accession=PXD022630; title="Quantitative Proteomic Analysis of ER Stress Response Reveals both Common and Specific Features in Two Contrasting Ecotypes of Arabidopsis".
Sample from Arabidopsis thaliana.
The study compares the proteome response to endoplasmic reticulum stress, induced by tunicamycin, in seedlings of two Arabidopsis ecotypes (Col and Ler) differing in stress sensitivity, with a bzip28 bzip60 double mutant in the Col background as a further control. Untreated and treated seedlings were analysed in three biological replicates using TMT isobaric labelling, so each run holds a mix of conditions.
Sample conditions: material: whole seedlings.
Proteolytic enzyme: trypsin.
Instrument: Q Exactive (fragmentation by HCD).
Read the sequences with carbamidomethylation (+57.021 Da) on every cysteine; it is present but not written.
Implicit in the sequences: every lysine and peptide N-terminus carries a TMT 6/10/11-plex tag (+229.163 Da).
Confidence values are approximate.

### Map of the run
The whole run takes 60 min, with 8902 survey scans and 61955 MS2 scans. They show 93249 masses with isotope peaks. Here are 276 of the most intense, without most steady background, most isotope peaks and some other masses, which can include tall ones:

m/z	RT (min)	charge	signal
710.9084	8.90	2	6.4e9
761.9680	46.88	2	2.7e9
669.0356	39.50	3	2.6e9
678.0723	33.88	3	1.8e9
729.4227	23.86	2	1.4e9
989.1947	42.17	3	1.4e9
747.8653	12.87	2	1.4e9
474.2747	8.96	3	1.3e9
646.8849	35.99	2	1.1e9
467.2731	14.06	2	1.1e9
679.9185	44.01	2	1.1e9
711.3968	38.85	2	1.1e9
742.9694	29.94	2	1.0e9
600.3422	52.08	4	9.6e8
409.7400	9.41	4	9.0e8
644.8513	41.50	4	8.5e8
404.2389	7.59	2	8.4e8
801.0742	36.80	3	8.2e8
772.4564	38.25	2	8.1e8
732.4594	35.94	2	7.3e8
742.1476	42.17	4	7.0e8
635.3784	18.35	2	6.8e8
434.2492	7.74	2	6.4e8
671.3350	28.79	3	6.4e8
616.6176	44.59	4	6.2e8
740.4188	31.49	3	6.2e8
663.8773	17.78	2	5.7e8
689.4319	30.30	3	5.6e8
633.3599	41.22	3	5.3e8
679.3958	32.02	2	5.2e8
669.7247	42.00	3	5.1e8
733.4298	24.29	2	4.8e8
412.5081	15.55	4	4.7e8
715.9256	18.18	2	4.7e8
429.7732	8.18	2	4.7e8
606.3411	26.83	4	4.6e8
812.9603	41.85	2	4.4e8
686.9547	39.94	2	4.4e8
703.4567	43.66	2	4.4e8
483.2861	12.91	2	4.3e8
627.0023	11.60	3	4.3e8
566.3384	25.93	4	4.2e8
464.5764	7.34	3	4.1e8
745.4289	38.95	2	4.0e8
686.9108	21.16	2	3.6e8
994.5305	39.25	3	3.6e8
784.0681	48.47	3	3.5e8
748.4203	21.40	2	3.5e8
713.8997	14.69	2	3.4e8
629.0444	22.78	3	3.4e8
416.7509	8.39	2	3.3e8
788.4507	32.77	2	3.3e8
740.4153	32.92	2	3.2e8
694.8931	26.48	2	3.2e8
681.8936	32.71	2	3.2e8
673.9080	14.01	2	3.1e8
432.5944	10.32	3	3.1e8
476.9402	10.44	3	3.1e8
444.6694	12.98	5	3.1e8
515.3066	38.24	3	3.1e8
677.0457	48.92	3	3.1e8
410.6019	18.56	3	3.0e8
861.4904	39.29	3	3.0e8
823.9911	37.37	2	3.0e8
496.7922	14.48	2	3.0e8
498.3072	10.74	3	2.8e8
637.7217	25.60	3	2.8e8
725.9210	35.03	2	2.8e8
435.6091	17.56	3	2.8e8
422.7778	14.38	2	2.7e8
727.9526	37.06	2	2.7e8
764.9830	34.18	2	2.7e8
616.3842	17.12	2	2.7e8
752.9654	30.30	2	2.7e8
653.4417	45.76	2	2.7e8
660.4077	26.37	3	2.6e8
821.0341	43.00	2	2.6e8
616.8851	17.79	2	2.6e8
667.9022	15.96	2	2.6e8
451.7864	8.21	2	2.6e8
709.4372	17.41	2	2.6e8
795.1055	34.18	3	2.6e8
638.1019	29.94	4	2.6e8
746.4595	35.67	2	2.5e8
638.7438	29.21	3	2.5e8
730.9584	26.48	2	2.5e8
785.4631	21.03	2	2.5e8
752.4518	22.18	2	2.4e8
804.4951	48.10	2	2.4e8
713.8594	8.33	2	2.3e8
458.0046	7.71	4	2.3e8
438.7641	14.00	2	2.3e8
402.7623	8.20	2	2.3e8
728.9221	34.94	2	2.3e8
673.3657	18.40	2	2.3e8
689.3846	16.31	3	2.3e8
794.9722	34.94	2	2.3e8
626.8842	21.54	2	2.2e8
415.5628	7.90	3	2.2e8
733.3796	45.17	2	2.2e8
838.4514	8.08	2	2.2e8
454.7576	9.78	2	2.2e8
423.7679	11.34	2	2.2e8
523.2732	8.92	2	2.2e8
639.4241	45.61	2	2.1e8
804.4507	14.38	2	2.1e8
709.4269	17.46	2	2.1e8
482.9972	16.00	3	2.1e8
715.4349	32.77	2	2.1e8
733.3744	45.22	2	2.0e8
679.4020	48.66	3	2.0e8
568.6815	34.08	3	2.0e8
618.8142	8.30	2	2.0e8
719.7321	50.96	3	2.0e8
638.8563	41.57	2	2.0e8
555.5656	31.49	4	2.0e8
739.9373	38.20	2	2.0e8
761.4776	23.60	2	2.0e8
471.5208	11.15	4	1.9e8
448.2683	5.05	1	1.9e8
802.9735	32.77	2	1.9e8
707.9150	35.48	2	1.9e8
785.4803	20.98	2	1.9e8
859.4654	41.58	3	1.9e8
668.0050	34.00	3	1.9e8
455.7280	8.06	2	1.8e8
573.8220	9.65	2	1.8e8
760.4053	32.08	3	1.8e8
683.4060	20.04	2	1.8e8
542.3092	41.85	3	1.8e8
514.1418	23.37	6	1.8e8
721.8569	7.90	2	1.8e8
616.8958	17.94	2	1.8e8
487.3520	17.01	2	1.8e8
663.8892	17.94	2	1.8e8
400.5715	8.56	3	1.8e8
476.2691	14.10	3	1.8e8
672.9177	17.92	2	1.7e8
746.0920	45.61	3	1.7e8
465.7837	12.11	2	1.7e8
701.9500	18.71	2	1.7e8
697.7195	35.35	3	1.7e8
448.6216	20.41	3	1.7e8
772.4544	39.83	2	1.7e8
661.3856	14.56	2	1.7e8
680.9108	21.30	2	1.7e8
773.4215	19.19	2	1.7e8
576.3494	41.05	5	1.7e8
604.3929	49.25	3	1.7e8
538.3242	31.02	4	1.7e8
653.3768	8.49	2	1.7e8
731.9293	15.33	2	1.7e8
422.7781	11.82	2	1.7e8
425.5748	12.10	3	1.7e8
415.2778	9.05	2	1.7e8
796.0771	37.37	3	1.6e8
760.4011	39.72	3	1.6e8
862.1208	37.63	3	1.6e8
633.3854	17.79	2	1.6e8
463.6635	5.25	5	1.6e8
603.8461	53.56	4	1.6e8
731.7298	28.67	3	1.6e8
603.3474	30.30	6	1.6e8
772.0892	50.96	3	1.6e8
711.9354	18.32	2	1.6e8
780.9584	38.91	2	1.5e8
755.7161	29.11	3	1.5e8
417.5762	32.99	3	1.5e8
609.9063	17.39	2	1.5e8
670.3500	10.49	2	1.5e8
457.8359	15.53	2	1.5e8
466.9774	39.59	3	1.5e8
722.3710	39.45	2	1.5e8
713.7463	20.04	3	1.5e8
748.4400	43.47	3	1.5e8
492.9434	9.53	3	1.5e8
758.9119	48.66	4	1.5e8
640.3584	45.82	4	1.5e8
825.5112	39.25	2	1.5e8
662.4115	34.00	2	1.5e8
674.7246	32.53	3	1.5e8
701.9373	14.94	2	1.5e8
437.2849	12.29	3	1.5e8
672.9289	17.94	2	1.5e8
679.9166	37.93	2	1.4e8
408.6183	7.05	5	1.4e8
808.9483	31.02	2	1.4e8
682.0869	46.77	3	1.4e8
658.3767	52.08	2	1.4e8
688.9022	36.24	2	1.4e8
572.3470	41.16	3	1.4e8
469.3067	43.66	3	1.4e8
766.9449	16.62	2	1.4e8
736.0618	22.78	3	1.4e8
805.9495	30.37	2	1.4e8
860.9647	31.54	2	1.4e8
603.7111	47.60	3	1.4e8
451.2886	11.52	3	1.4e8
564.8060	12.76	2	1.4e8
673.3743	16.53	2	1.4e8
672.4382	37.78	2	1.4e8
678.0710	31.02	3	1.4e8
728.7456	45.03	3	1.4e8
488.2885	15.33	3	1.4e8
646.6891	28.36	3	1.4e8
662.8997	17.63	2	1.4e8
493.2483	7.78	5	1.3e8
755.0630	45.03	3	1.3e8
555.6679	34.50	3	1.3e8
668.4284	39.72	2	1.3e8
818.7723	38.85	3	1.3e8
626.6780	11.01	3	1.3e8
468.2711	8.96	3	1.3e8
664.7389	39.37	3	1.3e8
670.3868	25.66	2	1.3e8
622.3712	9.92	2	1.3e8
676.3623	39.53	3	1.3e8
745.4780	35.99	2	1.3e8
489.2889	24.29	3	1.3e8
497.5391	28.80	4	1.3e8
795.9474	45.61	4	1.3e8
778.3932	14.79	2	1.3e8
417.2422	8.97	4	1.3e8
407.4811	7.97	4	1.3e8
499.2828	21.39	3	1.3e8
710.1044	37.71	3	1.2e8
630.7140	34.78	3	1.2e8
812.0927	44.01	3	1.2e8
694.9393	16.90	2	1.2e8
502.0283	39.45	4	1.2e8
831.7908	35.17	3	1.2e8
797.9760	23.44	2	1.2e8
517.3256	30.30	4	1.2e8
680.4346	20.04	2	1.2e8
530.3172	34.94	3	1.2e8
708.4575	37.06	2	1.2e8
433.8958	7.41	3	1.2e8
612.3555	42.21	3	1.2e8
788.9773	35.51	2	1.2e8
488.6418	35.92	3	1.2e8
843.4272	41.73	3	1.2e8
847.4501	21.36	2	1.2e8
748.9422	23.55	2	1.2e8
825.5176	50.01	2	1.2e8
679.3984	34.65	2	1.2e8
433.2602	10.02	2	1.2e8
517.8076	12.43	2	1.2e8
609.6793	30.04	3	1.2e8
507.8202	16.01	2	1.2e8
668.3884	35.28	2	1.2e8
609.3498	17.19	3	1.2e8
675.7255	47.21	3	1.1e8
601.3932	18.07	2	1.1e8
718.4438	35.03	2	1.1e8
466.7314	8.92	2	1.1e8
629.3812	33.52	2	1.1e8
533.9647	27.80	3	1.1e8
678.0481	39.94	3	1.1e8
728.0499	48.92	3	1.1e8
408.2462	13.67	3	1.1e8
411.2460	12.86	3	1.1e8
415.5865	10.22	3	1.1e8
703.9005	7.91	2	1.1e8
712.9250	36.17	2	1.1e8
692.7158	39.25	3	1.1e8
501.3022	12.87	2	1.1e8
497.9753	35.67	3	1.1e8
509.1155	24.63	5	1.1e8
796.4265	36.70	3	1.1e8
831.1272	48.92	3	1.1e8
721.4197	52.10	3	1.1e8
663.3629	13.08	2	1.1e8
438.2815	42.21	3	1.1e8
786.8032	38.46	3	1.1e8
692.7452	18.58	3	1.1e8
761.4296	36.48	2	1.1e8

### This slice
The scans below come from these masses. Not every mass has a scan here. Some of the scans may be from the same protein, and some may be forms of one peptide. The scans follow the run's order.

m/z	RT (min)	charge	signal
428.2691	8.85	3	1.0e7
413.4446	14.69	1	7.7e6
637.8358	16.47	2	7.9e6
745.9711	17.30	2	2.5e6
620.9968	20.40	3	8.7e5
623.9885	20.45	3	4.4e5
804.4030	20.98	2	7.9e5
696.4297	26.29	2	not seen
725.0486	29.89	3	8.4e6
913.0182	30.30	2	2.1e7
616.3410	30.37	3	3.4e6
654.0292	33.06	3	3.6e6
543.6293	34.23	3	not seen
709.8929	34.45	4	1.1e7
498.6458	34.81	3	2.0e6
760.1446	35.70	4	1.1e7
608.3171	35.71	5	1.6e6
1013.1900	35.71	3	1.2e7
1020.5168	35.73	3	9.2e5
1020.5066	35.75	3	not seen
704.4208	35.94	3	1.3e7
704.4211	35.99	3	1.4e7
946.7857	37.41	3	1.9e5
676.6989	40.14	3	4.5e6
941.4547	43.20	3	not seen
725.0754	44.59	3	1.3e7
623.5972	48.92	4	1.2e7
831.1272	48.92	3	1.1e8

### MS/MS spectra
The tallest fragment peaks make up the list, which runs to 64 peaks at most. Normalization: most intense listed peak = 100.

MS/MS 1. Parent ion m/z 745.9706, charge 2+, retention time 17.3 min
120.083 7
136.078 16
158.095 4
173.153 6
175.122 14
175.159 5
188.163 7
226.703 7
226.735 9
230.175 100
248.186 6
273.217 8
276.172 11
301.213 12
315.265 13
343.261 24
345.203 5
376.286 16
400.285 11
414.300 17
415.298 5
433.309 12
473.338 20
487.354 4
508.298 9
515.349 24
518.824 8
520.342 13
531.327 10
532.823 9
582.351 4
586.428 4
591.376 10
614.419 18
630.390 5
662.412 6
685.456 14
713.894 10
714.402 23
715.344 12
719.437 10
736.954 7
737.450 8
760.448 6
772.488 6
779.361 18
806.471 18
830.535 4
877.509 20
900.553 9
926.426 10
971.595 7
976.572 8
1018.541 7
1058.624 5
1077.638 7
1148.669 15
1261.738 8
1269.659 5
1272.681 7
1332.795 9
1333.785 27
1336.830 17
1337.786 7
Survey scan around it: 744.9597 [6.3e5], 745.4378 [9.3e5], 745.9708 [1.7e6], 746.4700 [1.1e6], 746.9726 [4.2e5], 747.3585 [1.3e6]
What each peak is: 376.286 y1 +K, 433.309 y2 +G, 520.342 y3 +S, 591.376 y4 +A, 662.412 y5 +A, 719.437 y6 +G, 806.471 y7 +S, 877.509 y8 +A, 976.572 y9 +V, 1077.638 y10 +T, 1148.669 y11 +A, 343.261 b1 +L, 414.300 b2 +A, 515.349 b3 +T, 614.419 b4 +V, 685.456 b5 +A, 772.488 b6 +S, 900.553 b8 +GA, 971.595 b9 +A, 1058.624 b10 +S, 415.298 y2-H2O, 315.265 a1, 487.354 a3, 586.428 a4, 736.954 p-H2O^2, 737.450 p-NH3^2, 230.175 whole tag
Candidates, best first:
1. LATVASGAASGK - high
Source protein: Lycopene epsilon cyclase, chloroplastic (LUT2, Q38932)

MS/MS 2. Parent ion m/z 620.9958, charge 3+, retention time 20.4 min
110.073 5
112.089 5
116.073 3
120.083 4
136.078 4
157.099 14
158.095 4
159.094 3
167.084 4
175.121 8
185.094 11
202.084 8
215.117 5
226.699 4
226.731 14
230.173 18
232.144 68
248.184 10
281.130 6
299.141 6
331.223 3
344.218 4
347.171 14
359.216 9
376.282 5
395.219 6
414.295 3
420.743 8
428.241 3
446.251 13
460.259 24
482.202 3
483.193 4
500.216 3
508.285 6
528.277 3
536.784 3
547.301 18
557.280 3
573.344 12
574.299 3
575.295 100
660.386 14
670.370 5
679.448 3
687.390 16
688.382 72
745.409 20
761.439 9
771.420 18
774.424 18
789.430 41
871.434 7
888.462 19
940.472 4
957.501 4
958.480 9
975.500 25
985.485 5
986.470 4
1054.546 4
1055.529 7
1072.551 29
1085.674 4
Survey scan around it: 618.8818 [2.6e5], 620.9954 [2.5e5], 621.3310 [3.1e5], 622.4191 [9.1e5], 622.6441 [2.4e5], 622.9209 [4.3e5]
What each peak is: 175.121 y1 +R, 232.144 y2 +G, 347.171 y3 +D, 460.259 y4 +L, 573.344 y5 +I, 687.390 y6 +N, 774.424 y7 +S, 888.462 y8 +N, 975.500 y9 +S, 1072.551 y10 +P, 536.784 y10^2, 359.216 b1 +E, 446.251 b2 +S, 575.295 b3 +E, 688.382 b4 +L, 789.430 b5 +T, 158.095 y1-NH3, 215.117 y2-NH3, 871.434 y8-NH3, 958.480 y9-NH3, 1054.546 y10-H2O, 1055.529 y10-NH3, 428.241 b2-H2O, 557.280 b3-H2O, 670.370 b4-H2O, 771.420 b5-H2O, 331.223 a1, 547.301 a3, 660.386 a4, 761.439 a5, 157.099 internal PS-CO, 167.084 internal PS-H2O, 185.094 internal PS, 202.084 internal SN, 281.130 internal PSN-H2O, 299.141 internal PSN, 500.216 internal PSNSN, 112.089 immonium R-NH3, 230.173 whole tag
Candidates, best first:
1. ESELTPSNSNILDGR - high
Source protein: Peptidyl-prolyl cis-trans isomerase CYP38, chloroplastic (CYP38, Q9SSA5)

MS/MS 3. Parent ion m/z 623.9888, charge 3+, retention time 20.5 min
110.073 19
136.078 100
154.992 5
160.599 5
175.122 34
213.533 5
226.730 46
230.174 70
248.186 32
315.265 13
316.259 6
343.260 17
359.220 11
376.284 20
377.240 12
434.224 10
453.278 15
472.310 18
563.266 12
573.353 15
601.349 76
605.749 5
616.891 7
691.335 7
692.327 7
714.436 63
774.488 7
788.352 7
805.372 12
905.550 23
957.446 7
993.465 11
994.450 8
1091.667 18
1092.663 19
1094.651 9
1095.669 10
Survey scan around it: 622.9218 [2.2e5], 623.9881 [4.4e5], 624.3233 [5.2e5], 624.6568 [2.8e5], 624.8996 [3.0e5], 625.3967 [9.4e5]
What each peak is: 175.122 y1 +R, 434.224 y3 +CV, 563.266 y4 +E, 691.335 y5 +Q, 805.372 y6 +N, 993.465 y8 +ST, 359.220 b1 +E, 472.310 b2 +I, 601.349 b3 +E, 714.436 b4 +L, 788.352 y6-NH3, 573.353 a3, 136.078 immonium Y, 230.174 whole tag
Candidates, best first:
1. EIELYSTNQECVR - high
Source protein: Ras-related protein RABC2a (RABC2A, O49841)

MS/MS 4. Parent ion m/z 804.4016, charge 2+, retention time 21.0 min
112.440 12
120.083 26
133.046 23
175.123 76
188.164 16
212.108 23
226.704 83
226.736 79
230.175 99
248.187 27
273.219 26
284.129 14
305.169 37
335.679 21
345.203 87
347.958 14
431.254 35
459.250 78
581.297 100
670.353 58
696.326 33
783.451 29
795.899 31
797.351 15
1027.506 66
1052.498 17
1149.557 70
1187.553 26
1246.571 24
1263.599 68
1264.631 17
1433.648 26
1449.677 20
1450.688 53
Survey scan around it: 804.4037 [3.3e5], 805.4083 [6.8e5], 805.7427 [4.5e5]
What each peak is: 175.123 y1 +R, 581.297 y4 +CVF, 696.326 y5 +D, 1052.498 y8 +NIE, 1149.557 y9 +P, 1263.599 y10 +N, 345.203 b1 +D, 459.250 b2 +N, 670.353 b4 +PN, 1027.506 b7 +IED, 1187.553 b8 +C, 305.169 y2-NH3, 1246.571 y10-NH3, 431.254 a2, 795.899 p-NH3^2, 212.108 internal NP, 120.083 immonium F, 133.046 immonium C(cam), 230.175 whole tag
Candidates, best first:
1. DNPNIEDCVFR - high
Source protein: Peptidyl-prolyl cis-trans isomerase CYP38, chloroplastic (CYP38, Q9SSA5)

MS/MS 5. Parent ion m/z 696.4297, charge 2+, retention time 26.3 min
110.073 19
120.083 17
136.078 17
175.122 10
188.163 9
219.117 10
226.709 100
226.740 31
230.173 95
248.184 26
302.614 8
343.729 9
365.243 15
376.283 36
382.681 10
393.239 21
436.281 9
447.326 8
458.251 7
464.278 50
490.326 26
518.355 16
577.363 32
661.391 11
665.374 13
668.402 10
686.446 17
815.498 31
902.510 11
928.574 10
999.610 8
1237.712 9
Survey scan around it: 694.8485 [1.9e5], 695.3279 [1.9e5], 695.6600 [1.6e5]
What each peak is: 376.283 y1 +K, 490.326 y2 +N, 815.498 y5 +PID, 928.574 y6 +L, 999.610 y7 +A, 393.239 b1 +Y, 464.278 b2 +A, 577.363 b3 +L, 365.243 a1, 436.281 a2, 136.078 immonium Y, 230.173 whole tag
Candidates, best first:
1. YALPIDNK - high
Source protein: Peptidyl-prolyl cis-trans isomerase CYP38, chloroplastic (CYP38, Q9SSA5)

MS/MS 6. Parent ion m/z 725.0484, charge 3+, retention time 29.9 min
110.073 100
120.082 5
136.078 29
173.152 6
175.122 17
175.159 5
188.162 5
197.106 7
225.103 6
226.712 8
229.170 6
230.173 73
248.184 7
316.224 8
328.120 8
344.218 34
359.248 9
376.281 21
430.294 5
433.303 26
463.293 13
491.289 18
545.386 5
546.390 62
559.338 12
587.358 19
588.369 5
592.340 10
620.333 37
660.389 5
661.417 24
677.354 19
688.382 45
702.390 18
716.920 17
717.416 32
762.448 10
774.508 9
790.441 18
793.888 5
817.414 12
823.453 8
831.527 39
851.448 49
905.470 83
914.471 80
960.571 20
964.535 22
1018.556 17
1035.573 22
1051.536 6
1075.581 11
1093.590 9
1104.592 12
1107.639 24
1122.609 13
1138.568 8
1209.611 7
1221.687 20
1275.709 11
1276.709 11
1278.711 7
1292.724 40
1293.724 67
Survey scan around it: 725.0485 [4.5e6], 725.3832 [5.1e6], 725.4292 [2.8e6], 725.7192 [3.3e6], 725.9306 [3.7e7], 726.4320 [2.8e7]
What each peak is: 175.122 y1 +R, 359.248 y3 +AL, 587.358 y5 +VE, 702.390 y6 +D, 817.414 y7 +D, 914.471 y8 +P, 1051.536 y9 +H, 1138.568 y10 +S, 1209.611 y11 +A, 430.294 b2 +SL, 559.338 b3 +E, 688.382 b4 +E, 851.448 b5 +Y, 964.535 b6 +L, 1035.573 b7 +A, 1122.609 b8 +S, 793.888 b12^2, 1104.592 b8-H2O, 660.389 a4, 823.453 a5, 328.120 internal PDD, 110.073 immonium H, 136.078 immonium Y, 230.173 whole tag, 588.369 y5+i
Candidates, best first:
1. SLEEYLASHPDDVEALR - high
Source protein: Uncharacterized protein (At2g37400, A0A5S9X4W7)
Probable co-eluting peptide: NFEGLDLGK (2+, m/z 725.93): 376.281 y1, 433.303 y2, 491.289 b2, 546.390 y3, 620.333 b3, 661.417 y4, 677.354 b4, 774.508 y5, 790.441 b5, 831.527 y6, 905.470 b6, 960.571 y7, 1018.556 b7, 1075.581 b8, 1107.639 y8

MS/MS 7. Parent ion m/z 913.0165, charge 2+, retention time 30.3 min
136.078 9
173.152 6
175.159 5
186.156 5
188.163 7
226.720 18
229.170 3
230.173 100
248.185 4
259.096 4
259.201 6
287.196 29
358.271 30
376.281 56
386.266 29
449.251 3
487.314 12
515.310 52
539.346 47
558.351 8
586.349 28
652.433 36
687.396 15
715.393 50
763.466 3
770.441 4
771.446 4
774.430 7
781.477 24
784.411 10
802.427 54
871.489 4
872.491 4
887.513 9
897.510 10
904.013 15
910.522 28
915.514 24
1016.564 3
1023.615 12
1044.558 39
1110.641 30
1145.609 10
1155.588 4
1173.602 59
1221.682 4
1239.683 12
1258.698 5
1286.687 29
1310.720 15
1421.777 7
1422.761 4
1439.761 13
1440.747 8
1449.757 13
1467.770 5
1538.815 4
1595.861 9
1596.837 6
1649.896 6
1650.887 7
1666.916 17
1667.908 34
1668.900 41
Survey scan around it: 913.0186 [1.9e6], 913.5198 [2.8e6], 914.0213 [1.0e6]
What each peak is: 376.281 y1 +K, 539.346 y2 +Y, 652.433 y3 +L, 781.477 y4 +E, 910.522 y5 +E, 1023.615 y6 +I, 1110.641 y7 +S, 1239.683 y8 +E, 1310.720 y9 +A, 1439.761 y10 +E, 287.196 b1 +G, 386.266 b2 +V, 515.310 b3 +E, 586.349 b4 +A, 715.393 b5 +E, 802.427 b6 +S, 915.514 b7 +I, 1044.558 b8 +E, 1173.602 b9 +E, 1286.687 b10 +L, 1449.757 b11 +Y, 763.466 y4-H2O, 1221.682 y8-H2O, 784.411 b6-H2O, 897.510 b7-H2O, 1155.588 b9-H2O, 259.201 a1, 358.271 a2, 487.314 a3, 558.351 a4, 687.396 a5, 774.430 a6, 887.513 a7, 1016.564 a8, 1145.609 a9, 1258.698 a10, 904.013 p-H2O^2, 259.096 internal EE, 136.078 immonium Y, 230.173 whole tag, 1440.747 y10+i
Candidates, best first:
1. GVEAESIEELYK - high
Source protein: Large ribosomal subunit protein uL18z (RPL5A, Q8LBI1)

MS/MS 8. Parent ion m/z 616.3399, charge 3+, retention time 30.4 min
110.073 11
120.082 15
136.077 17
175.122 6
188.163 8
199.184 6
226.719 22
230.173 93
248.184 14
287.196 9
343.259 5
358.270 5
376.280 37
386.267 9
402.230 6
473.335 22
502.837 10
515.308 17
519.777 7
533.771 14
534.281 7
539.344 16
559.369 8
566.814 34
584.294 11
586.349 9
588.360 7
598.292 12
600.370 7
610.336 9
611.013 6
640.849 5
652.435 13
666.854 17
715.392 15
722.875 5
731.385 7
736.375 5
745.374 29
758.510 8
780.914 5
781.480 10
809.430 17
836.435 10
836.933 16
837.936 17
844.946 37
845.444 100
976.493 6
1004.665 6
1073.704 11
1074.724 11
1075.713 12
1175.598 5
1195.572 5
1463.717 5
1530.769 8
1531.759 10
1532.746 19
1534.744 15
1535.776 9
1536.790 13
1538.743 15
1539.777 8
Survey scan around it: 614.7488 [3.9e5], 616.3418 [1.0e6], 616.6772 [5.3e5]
Against scan 7, this peptide measures about 21.98 Da heavier. Recurring here: scan 7's b1, b2, b3, b4, b5, y1, y2 and y3. Moved by the same mass: scan 7's b9 to 1195.572.
What each peak is: 376.280 y1 +K, 539.344 y2 +Y, 652.435 y3 +L, 402.230 y4^2 +E(na), 566.814 y7^2 +SIE, 666.854 y9^2 +AE, 731.385 y10^2 +E, 780.914 y11^2 +V, 287.196 b1 +G, 386.267 b2 +V, 515.308 b3 +E, 586.349 b4 +A, 715.392 b5 +E, 1195.572 b9, 722.875 y10-NH3^2, 358.270 a2, 610.336 p-H2O^3, 136.077 immonium Y, 230.173 whole tag
Candidates, best first:
1. GVEAESIEELYK + a sodium ion in place of a proton (+21.982 Da) (site open) - fairly high
Source protein: Large ribosomal subunit protein uL18z (RPL5A, Q8LBI1)

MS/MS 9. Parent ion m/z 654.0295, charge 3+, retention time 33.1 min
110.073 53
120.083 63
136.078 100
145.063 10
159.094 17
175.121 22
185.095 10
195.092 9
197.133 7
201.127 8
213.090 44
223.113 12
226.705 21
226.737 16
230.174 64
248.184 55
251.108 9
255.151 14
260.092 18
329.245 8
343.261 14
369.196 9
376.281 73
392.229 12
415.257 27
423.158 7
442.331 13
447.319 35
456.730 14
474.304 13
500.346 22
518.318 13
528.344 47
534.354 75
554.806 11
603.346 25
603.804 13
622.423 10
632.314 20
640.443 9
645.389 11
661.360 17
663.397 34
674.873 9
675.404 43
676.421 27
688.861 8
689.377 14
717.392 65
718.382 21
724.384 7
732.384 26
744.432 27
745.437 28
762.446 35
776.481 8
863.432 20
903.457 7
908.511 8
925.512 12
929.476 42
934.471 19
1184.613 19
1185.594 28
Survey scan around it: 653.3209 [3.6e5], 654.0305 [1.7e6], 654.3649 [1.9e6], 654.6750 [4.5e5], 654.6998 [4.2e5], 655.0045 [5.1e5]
What each peak is: 376.281 y1 +K, 447.319 y2 +A, 534.354 y3 +S, 663.397 y4 +E, 776.481 y5 +L, 415.257 b2 +AN, 528.344 b3 +I, 762.446 b5 +FS, 925.512 b6 +Y, 645.389 y4-H2O, 744.432 b5-H2O, 500.346 a3, 145.063 internal SG, 223.113 internal SY-CO, 251.108 internal SY, 260.092 internal SGD, 423.158 internal YSGD, 120.083 immonium F, 136.078 immonium Y, 230.174 whole tag
Candidates, best first:
1. ANIFSYSGDLESAK - high
Source protein: Uncharacterized protein (At2g37400, A0A5S9X4W7)

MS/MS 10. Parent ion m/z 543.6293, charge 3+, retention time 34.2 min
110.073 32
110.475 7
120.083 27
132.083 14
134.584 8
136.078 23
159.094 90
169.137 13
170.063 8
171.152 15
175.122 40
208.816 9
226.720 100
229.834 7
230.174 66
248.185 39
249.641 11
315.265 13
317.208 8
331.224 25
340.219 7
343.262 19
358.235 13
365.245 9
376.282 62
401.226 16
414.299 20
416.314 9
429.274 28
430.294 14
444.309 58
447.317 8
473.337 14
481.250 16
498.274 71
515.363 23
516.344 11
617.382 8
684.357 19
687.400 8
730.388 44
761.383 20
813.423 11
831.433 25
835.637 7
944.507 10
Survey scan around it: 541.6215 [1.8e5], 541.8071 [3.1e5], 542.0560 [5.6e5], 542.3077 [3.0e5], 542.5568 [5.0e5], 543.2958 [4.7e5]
What each peak is: 175.122 y1 +R, 401.226 y3 +PE, 498.274 y4 +P, 249.641 y4^2, 684.357 y5 +W, 358.235 b1 +Q, 429.274 b2 +A, 730.388 b4 +WD, 831.433 b5 +T, 944.507 b6 +L, 481.250 y4-NH3, 813.423 b5-H2O, 159.094 immonium W, 230.174 whole tag
Candidates, best first:
1. QAWDTLWPPER via the M+1 peak - high
Source protein: Lycopene epsilon cyclase, chloroplastic (LUT2, Q38932)

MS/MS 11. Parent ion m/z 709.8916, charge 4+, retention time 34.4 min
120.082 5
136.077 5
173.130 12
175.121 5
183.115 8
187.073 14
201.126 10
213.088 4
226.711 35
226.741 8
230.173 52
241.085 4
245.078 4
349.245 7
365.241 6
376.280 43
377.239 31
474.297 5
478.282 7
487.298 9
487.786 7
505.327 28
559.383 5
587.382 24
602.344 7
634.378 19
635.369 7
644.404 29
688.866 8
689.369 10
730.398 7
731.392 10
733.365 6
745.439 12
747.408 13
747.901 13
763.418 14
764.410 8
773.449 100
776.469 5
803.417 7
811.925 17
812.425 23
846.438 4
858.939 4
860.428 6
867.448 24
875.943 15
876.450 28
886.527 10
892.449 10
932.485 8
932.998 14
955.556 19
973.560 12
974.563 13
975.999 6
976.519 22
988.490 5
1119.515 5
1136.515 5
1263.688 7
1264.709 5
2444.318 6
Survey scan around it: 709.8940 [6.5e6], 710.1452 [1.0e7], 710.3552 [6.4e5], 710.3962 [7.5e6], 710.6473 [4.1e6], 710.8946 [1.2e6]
What each peak is: 376.280 y1 +K, 505.327 y2 +E, 634.378 y3 +E, 763.418 y4 +E, 892.449 y5 +E, 1136.515 y7 +DE, 747.408 y8^2 +K, 811.925 y9^2 +E, 875.943 y10^2 +Q, 932.485 y11^2 +L, 975.999 y12^2 +S, 377.239 b1 +F, 474.297 b2 +P, 587.382 b3 +L, 644.404 b4 +G, 773.449 b5 +E, 886.527 b6 +I, 973.560 b7 +S, 487.298 y2-H2O, 1119.515 y7-NH3, 803.417 y9-NH3^2, 867.448 y10-NH3^2, 955.556 b7-H2O, 2444.318 b17-NH3, 349.245 a1, 559.383 a3, 173.130 internal IS-CO, 183.115 internal IS-H2O, 187.073 internal GE, 201.126 internal IS, 245.078 internal DE, 602.344 internal EKD, 730.398 internal QEKD, 731.392 internal EKDE, 120.082 immonium F, 230.173 whole tag, 747.901 y8^2+i, 764.410 y4+i, 812.425 y9^2+i, 876.450 y10^2+i, 932.998 y11^2+i, 974.563 b7+i
Candidates, best first:
1. FPLGEISLQEKDEEEEEK - high
Source protein: Outer envelope pore protein 37, chloroplastic (OEP37, O80565)

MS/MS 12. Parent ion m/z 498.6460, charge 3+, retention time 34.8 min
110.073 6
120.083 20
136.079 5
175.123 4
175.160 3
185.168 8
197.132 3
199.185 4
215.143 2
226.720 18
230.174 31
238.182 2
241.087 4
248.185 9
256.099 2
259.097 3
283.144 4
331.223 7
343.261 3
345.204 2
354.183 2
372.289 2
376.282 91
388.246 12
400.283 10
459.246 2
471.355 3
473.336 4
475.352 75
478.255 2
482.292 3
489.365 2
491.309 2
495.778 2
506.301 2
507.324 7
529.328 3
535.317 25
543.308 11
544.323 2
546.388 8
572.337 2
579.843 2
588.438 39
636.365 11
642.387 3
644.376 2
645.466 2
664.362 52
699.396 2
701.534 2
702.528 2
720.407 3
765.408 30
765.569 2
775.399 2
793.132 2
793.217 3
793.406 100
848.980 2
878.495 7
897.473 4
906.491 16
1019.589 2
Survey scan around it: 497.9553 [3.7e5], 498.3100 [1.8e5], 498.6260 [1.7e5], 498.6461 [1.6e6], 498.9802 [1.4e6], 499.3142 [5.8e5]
What each peak is: 376.282 y1 +K, 475.352 y2 +V, 238.182 y2^2, 588.438 y3 +L, 331.223 b1 +T, 388.246 b2 +G, 535.317 b3 +F, 664.362 b4 +E, 793.406 b5 +E, 906.491 b6 +I, 775.399 b5-H2O, 507.324 a3, 636.365 a4, 765.408 a5, 878.495 a6, 241.087 internal EE-H2O, 259.097 internal EE, 120.083 immonium F, 230.174 whole tag
Candidates, best first:
1. TGFEEILVK - high
Source protein: Uncharacterized protein (At2g37400, A0A5S9X4W7)

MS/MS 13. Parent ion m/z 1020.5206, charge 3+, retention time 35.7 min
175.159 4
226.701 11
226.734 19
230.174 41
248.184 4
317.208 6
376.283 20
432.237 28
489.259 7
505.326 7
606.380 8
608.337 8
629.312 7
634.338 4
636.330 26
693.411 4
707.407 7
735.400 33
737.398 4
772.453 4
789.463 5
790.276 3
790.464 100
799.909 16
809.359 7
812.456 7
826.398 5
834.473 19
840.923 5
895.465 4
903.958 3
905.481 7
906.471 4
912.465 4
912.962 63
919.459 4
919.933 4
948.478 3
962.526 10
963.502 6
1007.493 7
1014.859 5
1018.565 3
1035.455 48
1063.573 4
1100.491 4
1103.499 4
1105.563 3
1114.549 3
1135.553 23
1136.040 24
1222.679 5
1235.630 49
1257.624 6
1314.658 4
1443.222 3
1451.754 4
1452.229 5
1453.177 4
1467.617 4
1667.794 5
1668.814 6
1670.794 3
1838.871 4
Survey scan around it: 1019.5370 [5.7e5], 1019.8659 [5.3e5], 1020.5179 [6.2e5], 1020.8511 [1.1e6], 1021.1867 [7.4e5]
What each peak is: 376.283 y1 +K, 505.326 y2 +E, 606.380 y3 +T, 693.411 y4 +S, 790.464 y5 +P, 1222.679 y9, 799.909 y13^2, 912.962 y15^2 +PE, 1314.658 y23^2, 317.208 b1 +S, 432.237 b2 +D, 489.259 b3 +G, 636.330 b4 +F, 735.400 b5 +V, 834.473 b6 +V, 962.526 b7 +Q, 1063.573 b8 +T, 1235.630 b10 +GD, 772.453 y5-H2O, 903.958 y15-H2O^2, 608.337 a4, 707.407 a5, 230.174 whole tag
Candidates, best first:
1. SDGFVVQTGDPEGPAEGFIDPSTEK plus a sodium ion in place of a proton (+21.982 Da), site not determined - fairly high
Source protein: Peptidyl-prolyl cis-trans isomerase CYP38, chloroplastic (CYP38, Q9SSA5)

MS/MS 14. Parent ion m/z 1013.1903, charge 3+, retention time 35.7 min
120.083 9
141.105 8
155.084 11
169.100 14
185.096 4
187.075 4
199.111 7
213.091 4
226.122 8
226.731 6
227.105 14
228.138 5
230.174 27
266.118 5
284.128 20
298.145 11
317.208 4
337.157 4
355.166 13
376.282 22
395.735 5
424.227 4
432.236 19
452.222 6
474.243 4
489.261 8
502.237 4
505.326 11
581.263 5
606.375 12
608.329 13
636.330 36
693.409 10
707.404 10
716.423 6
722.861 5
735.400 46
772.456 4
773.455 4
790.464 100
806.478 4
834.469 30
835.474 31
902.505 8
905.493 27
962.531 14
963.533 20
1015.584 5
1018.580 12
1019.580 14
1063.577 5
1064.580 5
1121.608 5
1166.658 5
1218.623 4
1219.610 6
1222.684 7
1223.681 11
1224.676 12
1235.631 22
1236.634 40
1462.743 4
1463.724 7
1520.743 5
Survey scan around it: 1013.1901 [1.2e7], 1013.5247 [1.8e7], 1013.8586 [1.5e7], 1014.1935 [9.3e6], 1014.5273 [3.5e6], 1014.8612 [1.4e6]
Relative to scan 13, the neutral mass is about 21.99 Da lighter. Shared peaks include scan 13's b7, b8, b10, y1, y2, y3, y4 and y5.
What each peak is: 376.282 y1 +K, 505.326 y2 +E, 606.375 y3 +T, 693.409 y4 +S, 790.464 y5 +P, 395.735 y5^2, 905.493 y6 +D, 1018.580 y7 +I, 317.208 b1 +S, 432.236 b2 +D, 489.261 b3 +G, 636.330 b4 +F, 735.400 b5 +V, 834.469 b6 +V, 962.531 b7 +Q, 1063.577 b8 +T, 1235.631 b10 +GD, 772.456 y5-H2O, 608.329 a4, 707.404 a5, 806.478 a6, 141.105 internal PA-CO, 155.084 internal GP, 169.100 internal PA, 185.096 internal PS, 187.075 internal EG, 199.111 internal PE-CO, 213.091 internal DP, 226.122 internal GPA, 227.105 internal PE, 228.138 internal VQ, 266.118 internal PEG-H2O, 284.128 internal PEG, 298.145 internal PAE, 355.166 internal EGPA, 452.222 internal PEGPA, 502.237 internal PAEGF, 581.263 internal PEGPAE, 120.083 immonium F, 230.174 whole tag, 835.474 b6+i, 1019.580 y7+i, 1064.580 b8+i
Candidates, best first:
1. SDGFVVQTGDPEGPAEGFIDPSTEK - high
Source protein: Peptidyl-prolyl cis-trans isomerase CYP38, chloroplastic (CYP38, Q9SSA5)

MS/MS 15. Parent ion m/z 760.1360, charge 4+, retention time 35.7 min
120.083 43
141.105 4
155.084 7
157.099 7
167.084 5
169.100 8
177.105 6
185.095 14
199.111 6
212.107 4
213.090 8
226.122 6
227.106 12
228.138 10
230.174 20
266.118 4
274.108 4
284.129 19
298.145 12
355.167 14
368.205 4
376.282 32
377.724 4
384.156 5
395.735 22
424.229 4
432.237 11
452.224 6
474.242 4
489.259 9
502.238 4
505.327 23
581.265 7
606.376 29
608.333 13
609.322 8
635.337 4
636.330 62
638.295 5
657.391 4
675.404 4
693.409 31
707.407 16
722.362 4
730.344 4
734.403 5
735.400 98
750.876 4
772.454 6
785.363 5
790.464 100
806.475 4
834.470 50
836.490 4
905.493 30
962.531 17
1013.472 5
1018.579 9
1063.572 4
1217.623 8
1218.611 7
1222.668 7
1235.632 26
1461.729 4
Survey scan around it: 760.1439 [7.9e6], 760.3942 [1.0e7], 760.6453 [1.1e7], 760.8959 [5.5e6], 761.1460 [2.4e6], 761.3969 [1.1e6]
The same neutral mass as scan 14, at another charge and at about the same time. Recurring here: that scan's y1, y2, y3, y4, y5, y5^2, y6 and y7.
What each peak is: 376.282 y1 +K, 505.327 y2 +E, 606.376 y3 +T, 693.409 y4 +S, 790.464 y5 +P, 395.735 y5^2, 905.493 y6 +D, 1018.579 y7 +I, 1222.668 y9 +GF, 432.237 b2 +SD, 489.259 b3 +G, 636.330 b4 +F, 735.400 b5 +V, 834.470 b6 +V, 962.531 b7 +Q, 1063.572 b8 +T, 1235.632 b10 +GD, 1461.729 b12 +PE, 675.404 y4-H2O, 772.454 y5-H2O, 1217.623 b10-H2O, 1218.611 b10-NH3, 608.333 a4, 707.407 a5, 806.475 a6, 141.105 internal PA-CO, 155.084 internal GP, 157.099 internal PS-CO, 167.084 internal PS-H2O, 169.100 internal PA, 185.095 internal PS, 199.111 internal PE-CO, 213.090 internal DP, 226.122 internal GPA, 227.106 internal PE, 228.138 internal VQ, 266.118 internal PEG-H2O, 274.108 internal TGD, 284.129 internal PEG, 298.145 internal PAE, 355.167 internal EGPA, 452.224 internal PEGPA, 502.238 internal PAEGF, 581.265 internal PEGPAE, 120.083 immonium F, 230.174 whole tag
Candidates, best first:
1. SDGFVVQTGDPEGPAEGFIDPSTEK - high
Source protein: Peptidyl-prolyl cis-trans isomerase CYP38, chloroplastic (CYP38, Q9SSA5)

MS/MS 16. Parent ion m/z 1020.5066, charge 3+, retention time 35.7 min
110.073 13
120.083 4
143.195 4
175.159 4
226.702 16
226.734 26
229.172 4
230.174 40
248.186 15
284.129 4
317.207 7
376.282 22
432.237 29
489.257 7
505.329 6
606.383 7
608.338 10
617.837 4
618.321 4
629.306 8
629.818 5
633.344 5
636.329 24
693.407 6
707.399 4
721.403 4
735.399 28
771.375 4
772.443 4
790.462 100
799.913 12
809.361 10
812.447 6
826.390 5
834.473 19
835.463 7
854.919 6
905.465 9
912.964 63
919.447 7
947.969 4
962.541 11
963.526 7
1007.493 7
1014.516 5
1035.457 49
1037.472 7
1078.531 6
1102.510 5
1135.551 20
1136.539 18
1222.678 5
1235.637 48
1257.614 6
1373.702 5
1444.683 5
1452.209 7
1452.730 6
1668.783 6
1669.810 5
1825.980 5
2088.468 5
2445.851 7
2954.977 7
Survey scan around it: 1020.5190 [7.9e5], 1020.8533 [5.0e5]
Same precursor as scan 13 and at about the same time. The peaks in common include scan 13's y1, y2, y3, y4, y5, y9, y13^2 and y15^2.
What each peak is: 376.282 y1 +K, 505.329 y2 +E, 606.383 y3 +T, 693.407 y4 +S, 790.462 y5 +P, 1222.678 y9, 1373.702 y10 +E(na), 799.913 y13^2 +GPA, 912.964 y15^2 +PE, 317.207 b1 +S, 432.237 b2 +D, 489.257 b3 +G, 636.329 b4 +F, 735.399 b5 +V, 834.473 b6 +V, 962.541 b7 +Q, 1235.637 b10 +TGD, 772.443 y5-H2O, 618.321 b4-H2O, 1669.810 b15-NH3, 608.338 a4, 707.399 a5, 1014.516 p-H2O^3, 284.129 internal PEG, 120.083 immonium F, 230.174 whole tag, 835.463 b6+i
Candidates, best first:
1. SDGFVVQTGDPEGPAEGFIDPSTEK and a sodium ion in place of a proton (+21.982 Da), position not fixed by the fragments - fairly high
Source protein: Peptidyl-prolyl cis-trans isomerase CYP38, chloroplastic (CYP38, Q9SSA5)

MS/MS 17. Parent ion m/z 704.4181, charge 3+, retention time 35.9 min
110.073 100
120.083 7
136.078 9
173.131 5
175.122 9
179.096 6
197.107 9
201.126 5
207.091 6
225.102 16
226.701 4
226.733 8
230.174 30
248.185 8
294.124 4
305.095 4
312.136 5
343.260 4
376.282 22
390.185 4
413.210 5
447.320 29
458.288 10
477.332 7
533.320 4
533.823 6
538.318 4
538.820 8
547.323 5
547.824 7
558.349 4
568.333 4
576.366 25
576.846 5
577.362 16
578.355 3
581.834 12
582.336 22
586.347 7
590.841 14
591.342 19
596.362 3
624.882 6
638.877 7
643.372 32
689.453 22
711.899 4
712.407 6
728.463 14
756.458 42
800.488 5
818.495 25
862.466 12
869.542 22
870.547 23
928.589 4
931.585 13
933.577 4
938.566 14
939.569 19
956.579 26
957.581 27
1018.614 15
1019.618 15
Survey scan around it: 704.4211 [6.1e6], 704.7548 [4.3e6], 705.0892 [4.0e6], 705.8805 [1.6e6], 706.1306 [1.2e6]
What each peak is: 376.282 y1 +K, 447.320 y2 +A, 576.366 y3 +E, 689.453 y4 +L, 818.495 y5 +E, 931.585 y6 +I, 1018.614 y7 +S, 343.260 b1 +L, 458.288 b2 +D, 586.347 b4 +AG, 643.372 b5 +G, 756.458 b6 +I, 869.542 b7 +L, 956.579 b8 +S, 547.323 b9^2 +H, 590.841 b10^2 +S, 711.899 b12^2 +IE, 558.349 y3-H2O, 800.488 y5-H2O, 568.333 b4-H2O, 938.566 b8-H2O, 538.318 b9-H2O^2, 581.834 b10-H2O^2, 728.463 a6, 928.589 a8, 173.131 internal LS-CO, 197.107 internal SH-CO, 201.126 internal LS, 207.091 internal SH-H2O, 225.102 internal SH, 294.124 internal SHS-H2O, 312.136 internal SHS, 110.073 immonium H, 230.174 whole tag, 547.824 b9^2+i, 577.362 y3+i, 578.355 y3+2i, 591.342 b10^2+i, 712.407 b12^2+i, 870.547 b7+i, 957.581 b8+i, 1019.618 y7+i
Candidates, best first:
1. LDAGGILSHSIELEAK - high
Source protein: Translocon-associated protein subunit beta (AXX17_At5g13480, A0A178UED6)

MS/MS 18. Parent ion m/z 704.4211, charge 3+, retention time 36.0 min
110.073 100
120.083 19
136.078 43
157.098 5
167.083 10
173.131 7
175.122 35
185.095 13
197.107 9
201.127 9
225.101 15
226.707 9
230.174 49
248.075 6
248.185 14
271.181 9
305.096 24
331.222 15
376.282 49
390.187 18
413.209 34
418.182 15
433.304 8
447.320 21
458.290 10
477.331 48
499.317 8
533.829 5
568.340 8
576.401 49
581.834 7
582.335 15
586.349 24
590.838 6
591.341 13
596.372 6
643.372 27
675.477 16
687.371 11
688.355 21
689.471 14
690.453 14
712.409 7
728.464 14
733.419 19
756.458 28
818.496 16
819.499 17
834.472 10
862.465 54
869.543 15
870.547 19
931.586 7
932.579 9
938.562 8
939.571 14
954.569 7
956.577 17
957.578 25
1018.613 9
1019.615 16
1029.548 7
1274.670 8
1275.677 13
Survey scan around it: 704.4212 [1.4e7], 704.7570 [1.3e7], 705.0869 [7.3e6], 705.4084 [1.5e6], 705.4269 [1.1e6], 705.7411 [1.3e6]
The same precursor as scan 17 and at about the same time. The peaks in common include scan 17's b7, b8, b10^2, y1, y2, y5, y6 and y7.
What each peak is: 376.282 y1 +K, 447.320 y2 +A, 818.496 y5 +ELE, 931.586 y6 +I, 1018.613 y7 +S, 458.290 b2 +LD, 586.349 b4 +AG, 643.372 b5 +G, 756.458 b6 +I, 869.543 b7 +L, 956.577 b8 +S, 590.838 b10^2 +HS, 568.340 b4-H2O, 938.562 b8-H2O, 581.834 b10-H2O^2, 728.464 a6, 110.073 immonium H, 230.174 whole tag, 819.499 y5+i
Candidates, best first:
1. LDAGGILSHSIELEAK - high
Source protein: Translocon-associated protein subunit beta (AXX17_At5g13480, A0A178UED6)
Probable co-eluting peptide: TPASFEPSIDYVVTK (3+, m/z 704.74): 477.331 y2, 499.317 b3, 576.401 y3, 675.477 y4, 733.419 b5, 862.465 b6, 1274.670 b10

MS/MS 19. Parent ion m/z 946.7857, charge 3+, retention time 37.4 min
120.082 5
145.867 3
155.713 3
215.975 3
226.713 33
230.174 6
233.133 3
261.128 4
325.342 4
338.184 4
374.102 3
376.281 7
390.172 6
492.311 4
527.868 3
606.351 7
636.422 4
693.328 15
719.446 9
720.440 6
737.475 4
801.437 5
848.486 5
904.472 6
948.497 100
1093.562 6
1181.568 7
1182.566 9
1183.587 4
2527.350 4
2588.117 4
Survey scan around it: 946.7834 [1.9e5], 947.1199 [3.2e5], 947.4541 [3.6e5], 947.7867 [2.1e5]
What each peak is: 338.184 y2 +YR, 693.328 y5 +PEE, 1181.568 y9, 492.311 b2 +YV, 606.351 b4 +GG, 719.446 b5 +I, 848.486 b6 +E, 120.082 immonium F, 230.174 whole tag, 720.440 b5+i, 1182.566 y9+i, 1183.587 y9+2i
Candidates, best first:
1. YVGGIEEDM(ox)VDGFPYEVPEEYR - fairly high
Source protein: Peptidyl-prolyl cis-trans isomerase CYP38, chloroplastic (CYP38, Q9SSA5)

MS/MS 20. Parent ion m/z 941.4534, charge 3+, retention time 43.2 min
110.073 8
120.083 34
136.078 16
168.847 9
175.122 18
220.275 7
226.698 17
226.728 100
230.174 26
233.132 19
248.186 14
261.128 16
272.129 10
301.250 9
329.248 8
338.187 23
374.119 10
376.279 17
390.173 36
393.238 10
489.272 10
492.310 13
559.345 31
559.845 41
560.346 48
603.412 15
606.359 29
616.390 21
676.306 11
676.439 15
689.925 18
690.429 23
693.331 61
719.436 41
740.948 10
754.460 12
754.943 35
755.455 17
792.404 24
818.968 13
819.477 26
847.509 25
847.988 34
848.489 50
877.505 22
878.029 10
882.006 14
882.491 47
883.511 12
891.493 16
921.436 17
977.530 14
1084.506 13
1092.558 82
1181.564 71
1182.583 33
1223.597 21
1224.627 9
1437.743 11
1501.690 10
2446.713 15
Relative to scan 19, the neutral mass is about 16.00 Da lighter. Recurring here: that scan's b2, b4, b5, b6, y2, y5 and y9.
What each peak is: 175.122 y1 +R, 338.187 y2 +Y, 693.331 y5 +PEE, 792.404 y6 +V, 921.436 y7 +E, 1084.506 y8 +Y, 1181.564 y9 +P, 393.238 b1 +Y, 492.310 b2 +V, 606.359 b4 +GG, 719.436 b5 +I, 848.489 b6 +E, 977.530 b7 +E, 1092.558 b8 +D, 1223.597 b9 +M, 676.306 y5-NH3, 272.129 internal VDG, 374.119 internal EED, 390.173 internal PYE, 120.083 immonium F, 136.078 immonium Y, 230.174 whole tag, 1182.583 y9+i
Candidates, best first:
1. YVGGIEEDMVDGFPYEVPEEYR - high
Source protein: Peptidyl-prolyl cis-trans isomerase CYP38, chloroplastic (CYP38, Q9SSA5)

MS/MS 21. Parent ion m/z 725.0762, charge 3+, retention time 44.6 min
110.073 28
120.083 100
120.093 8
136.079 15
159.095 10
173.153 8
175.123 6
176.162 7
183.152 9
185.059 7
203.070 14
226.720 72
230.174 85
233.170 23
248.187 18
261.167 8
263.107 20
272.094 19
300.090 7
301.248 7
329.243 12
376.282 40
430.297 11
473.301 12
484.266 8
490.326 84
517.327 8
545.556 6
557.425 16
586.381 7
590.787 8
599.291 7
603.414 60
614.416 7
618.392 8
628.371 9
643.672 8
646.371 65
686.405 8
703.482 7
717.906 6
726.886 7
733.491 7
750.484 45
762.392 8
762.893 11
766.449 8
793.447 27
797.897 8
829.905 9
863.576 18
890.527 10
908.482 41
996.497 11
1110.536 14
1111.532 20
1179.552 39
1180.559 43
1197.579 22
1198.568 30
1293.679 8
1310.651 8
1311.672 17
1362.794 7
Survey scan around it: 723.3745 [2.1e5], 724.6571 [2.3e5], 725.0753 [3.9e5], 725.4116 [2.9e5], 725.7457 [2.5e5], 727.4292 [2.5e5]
What each peak is: 376.282 y1 +K, 490.326 y2 +N, 603.414 y3 +L, 750.484 y4 +F, 863.576 y5 +L, 329.243 b1 +V, 430.297 b2 +T, 517.327 b3 +S, 646.371 b4 +E, 793.447 b5 +F, 908.482 b6 +D, 1110.536 b8 +SD, 1197.579 b9 +S, 1310.651 b10 +L, 473.301 y2-NH3, 586.381 y3-NH3, 1362.794 y10-H2O, 628.371 b4-H2O, 1179.552 b9-H2O, 301.248 a1, 185.059 internal DS-H2O, 203.070 internal DS, 233.170 internal LF-CO, 261.167 internal LF, 263.107 internal FD, 120.083 immonium F, 230.174 whole tag, 1180.559 b9-H2O+i, 1198.568 b9+i
Candidates, best first:
1. VTSEFDSDSLLFLNK - high
Source protein: Outer envelope pore protein 37, chloroplastic (OEP37, O80565)

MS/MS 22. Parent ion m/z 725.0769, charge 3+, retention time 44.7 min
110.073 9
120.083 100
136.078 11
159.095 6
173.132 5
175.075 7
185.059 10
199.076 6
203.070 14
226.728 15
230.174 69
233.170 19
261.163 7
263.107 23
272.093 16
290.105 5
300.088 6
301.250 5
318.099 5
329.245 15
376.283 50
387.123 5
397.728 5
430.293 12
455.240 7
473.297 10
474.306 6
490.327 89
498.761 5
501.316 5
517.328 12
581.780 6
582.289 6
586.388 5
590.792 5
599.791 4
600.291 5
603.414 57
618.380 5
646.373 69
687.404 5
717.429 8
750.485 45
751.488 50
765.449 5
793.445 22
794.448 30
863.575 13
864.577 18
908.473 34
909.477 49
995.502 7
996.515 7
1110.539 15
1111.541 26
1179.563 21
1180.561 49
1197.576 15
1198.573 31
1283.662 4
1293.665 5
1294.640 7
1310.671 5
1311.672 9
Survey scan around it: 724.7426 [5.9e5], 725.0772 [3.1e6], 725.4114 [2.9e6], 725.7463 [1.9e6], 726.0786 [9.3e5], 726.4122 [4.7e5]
The same precursor as scan 21 and at about the same time. Shared peaks include that scan's b6, b8, b9, y1, y2, y3, y4 and y5.
What each peak is: 376.283 y1 +K, 490.327 y2 +N, 603.414 y3 +L, 750.485 y4 +F, 863.575 y5 +L, 329.245 b1 +V, 430.293 b2 +T, 517.328 b3 +S, 646.373 b4 +E, 793.445 b5 +F, 908.473 b6 +D, 995.502 b7 +S, 1110.539 b8 +D, 1197.576 b9 +S, 473.297 y2-NH3, 586.388 y3-NH3, 1179.563 b9-H2O, 301.250 a1, 618.380 a4, 765.449 a5, 175.075 internal DS-CO, 185.059 internal DS-H2O, 203.070 internal DS, 233.170 internal LF-CO, 261.163 internal LF, 263.107 internal FD, 272.093 internal SDS-H2O, 290.105 internal SDS, 300.088 internal DSD-H2O, 318.099 internal DSD, 120.083 immonium F, 230.174 whole tag, 474.306 y2-NH3+i, 996.515 b7+i
Candidates, best first:
1. VTSEFDSDSLLFLNK - high
Source protein: Outer envelope pore protein 37, chloroplastic (OEP37, O80565)

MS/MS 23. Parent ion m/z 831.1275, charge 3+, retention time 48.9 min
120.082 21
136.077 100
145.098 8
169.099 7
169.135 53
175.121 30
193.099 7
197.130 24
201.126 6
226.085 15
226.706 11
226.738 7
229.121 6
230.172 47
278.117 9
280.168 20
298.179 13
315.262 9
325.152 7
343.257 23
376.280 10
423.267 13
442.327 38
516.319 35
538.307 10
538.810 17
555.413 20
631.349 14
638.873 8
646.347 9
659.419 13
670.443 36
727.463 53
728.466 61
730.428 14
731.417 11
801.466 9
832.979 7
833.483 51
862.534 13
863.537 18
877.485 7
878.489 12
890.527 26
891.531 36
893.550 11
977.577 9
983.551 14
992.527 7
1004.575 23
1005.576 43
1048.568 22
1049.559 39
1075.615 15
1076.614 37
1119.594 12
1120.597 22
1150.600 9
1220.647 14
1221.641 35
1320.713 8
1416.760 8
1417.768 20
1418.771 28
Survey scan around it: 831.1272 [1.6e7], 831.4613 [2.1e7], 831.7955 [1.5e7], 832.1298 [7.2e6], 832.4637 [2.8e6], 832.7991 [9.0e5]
What each peak is: 175.121 y1 +R, 516.319 y4 +LVE, 631.349 y5 +D, 730.428 y6 +V, 877.485 y7 +F, 1048.568 y9 +GN, 1119.594 y10 +A, 1220.647 y11 +T, 1416.760 y13 +PV, 343.257 b1 +I, 442.327 b2 +V, 555.413 b3 +L, 670.443 b4 +D, 727.463 b5 +G, 890.527 b6 +Y, 1004.575 b7 +N, 1075.615 b8 +A, 315.262 a1, 862.534 a6, 280.168 internal PVT-H2O, 298.179 internal PVT, 120.082 immonium F, 136.077 immonium Y, 230.172 whole tag
Candidates, best first:
1. IVLDGYNAPVTAGNFVDLVER - high
Source protein: Peptidyl-prolyl cis-trans isomerase CYP38, chloroplastic (CYP38, Q9SSA5)

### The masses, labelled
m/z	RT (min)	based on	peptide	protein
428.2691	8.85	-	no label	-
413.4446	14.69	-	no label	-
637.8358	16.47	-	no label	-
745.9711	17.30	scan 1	LATVASGAASGK	LUT2
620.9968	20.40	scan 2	ESELTPSNSNILDGR	CYP38
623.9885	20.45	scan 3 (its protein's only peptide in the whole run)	EIELYSTNQECVR	RABC2A (rests on one peptide)
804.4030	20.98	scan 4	DNPNIEDCVFR	CYP38
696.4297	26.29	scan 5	YALPIDNK	CYP38
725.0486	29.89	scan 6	SLEEYLASHPDDVEALR	Uncharacterized protein (A0A5S9X4W7)
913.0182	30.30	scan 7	GVEAESIEELYK	RPL5A
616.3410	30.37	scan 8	GVEAESIEELYK + a sodium ion in place of a proton (+21.982 Da) (site open)	RPL5A
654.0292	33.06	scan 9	ANIFSYSGDLESAK	Uncharacterized protein (A0A5S9X4W7)
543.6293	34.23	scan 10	QAWDTLWPPER via the M+1 peak	LUT2
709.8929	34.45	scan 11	FPLGEISLQEKDEEEEEK	OEP37
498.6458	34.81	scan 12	TGFEEILVK	Uncharacterized protein (A0A5S9X4W7)
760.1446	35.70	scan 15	SDGFVVQTGDPEGPAEGFIDPSTEK	CYP38
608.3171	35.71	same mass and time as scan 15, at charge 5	SDGFVVQTGDPEGPAEGFIDPSTEK	CYP38
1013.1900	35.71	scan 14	SDGFVVQTGDPEGPAEGFIDPSTEK	CYP38
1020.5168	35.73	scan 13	SDGFVVQTGDPEGPAEGFIDPSTEK with a sodium ion in place of a proton (+21.982 Da); the site is not settled	CYP38
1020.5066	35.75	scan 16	SDGFVVQTGDPEGPAEGFIDPSTEK + a sodium ion in place of a proton (+21.982 Da) (site open)	CYP38
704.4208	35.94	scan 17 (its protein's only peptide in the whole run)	LDAGGILSHSIELEAK	Translocon-associated protein subunit beta (A0A178UED6) (rests on one peptide)
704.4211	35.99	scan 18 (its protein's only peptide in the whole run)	LDAGGILSHSIELEAK	Translocon-associated protein subunit beta (A0A178UED6) (rests on one peptide)
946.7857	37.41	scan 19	YVGGIEEDM(ox)VDGFPYEVPEEYR	CYP38
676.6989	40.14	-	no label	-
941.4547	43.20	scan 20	YVGGIEEDMVDGFPYEVPEEYR	CYP38
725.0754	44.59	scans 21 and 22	VTSEFDSDSLLFLNK	OEP37
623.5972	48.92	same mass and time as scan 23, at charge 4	IVLDGYNAPVTAGNFVDLVER	CYP38
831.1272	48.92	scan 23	IVLDGYNAPVTAGNFVDLVER	CYP38

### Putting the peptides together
- Scans 1 and 10: 2 peptides of Lycopene epsilon cyclase, chloroplastic (LUT2, Q38932). These scans cover residues 239-250 and 425-435 of its 524 residues.
- Scans 2, 4, 5, 13, 14, 15, 16, 19, 20 and 23: 6 peptides of Peptidyl-prolyl cis-trans isomerase CYP38, chloroplastic (CYP38, Q9SSA5). These scans cover residues 109-116, 209-230, 249-280, 291-315 and 379-393 of its 437 residues.
- Scans 6, 9 and 12: 3 peptides of Uncharacterized protein (At2g37400, A0A5S9X4W7). These scans cover residues 118-134 and 171-193 of its 333 residues.
- Scans 11, 21 and 22: 2 peptides of Outer envelope pore protein 37, chloroplastic (OEP37, O80565). These scans cover residues 57-71 and 175-192 of its 343 residues.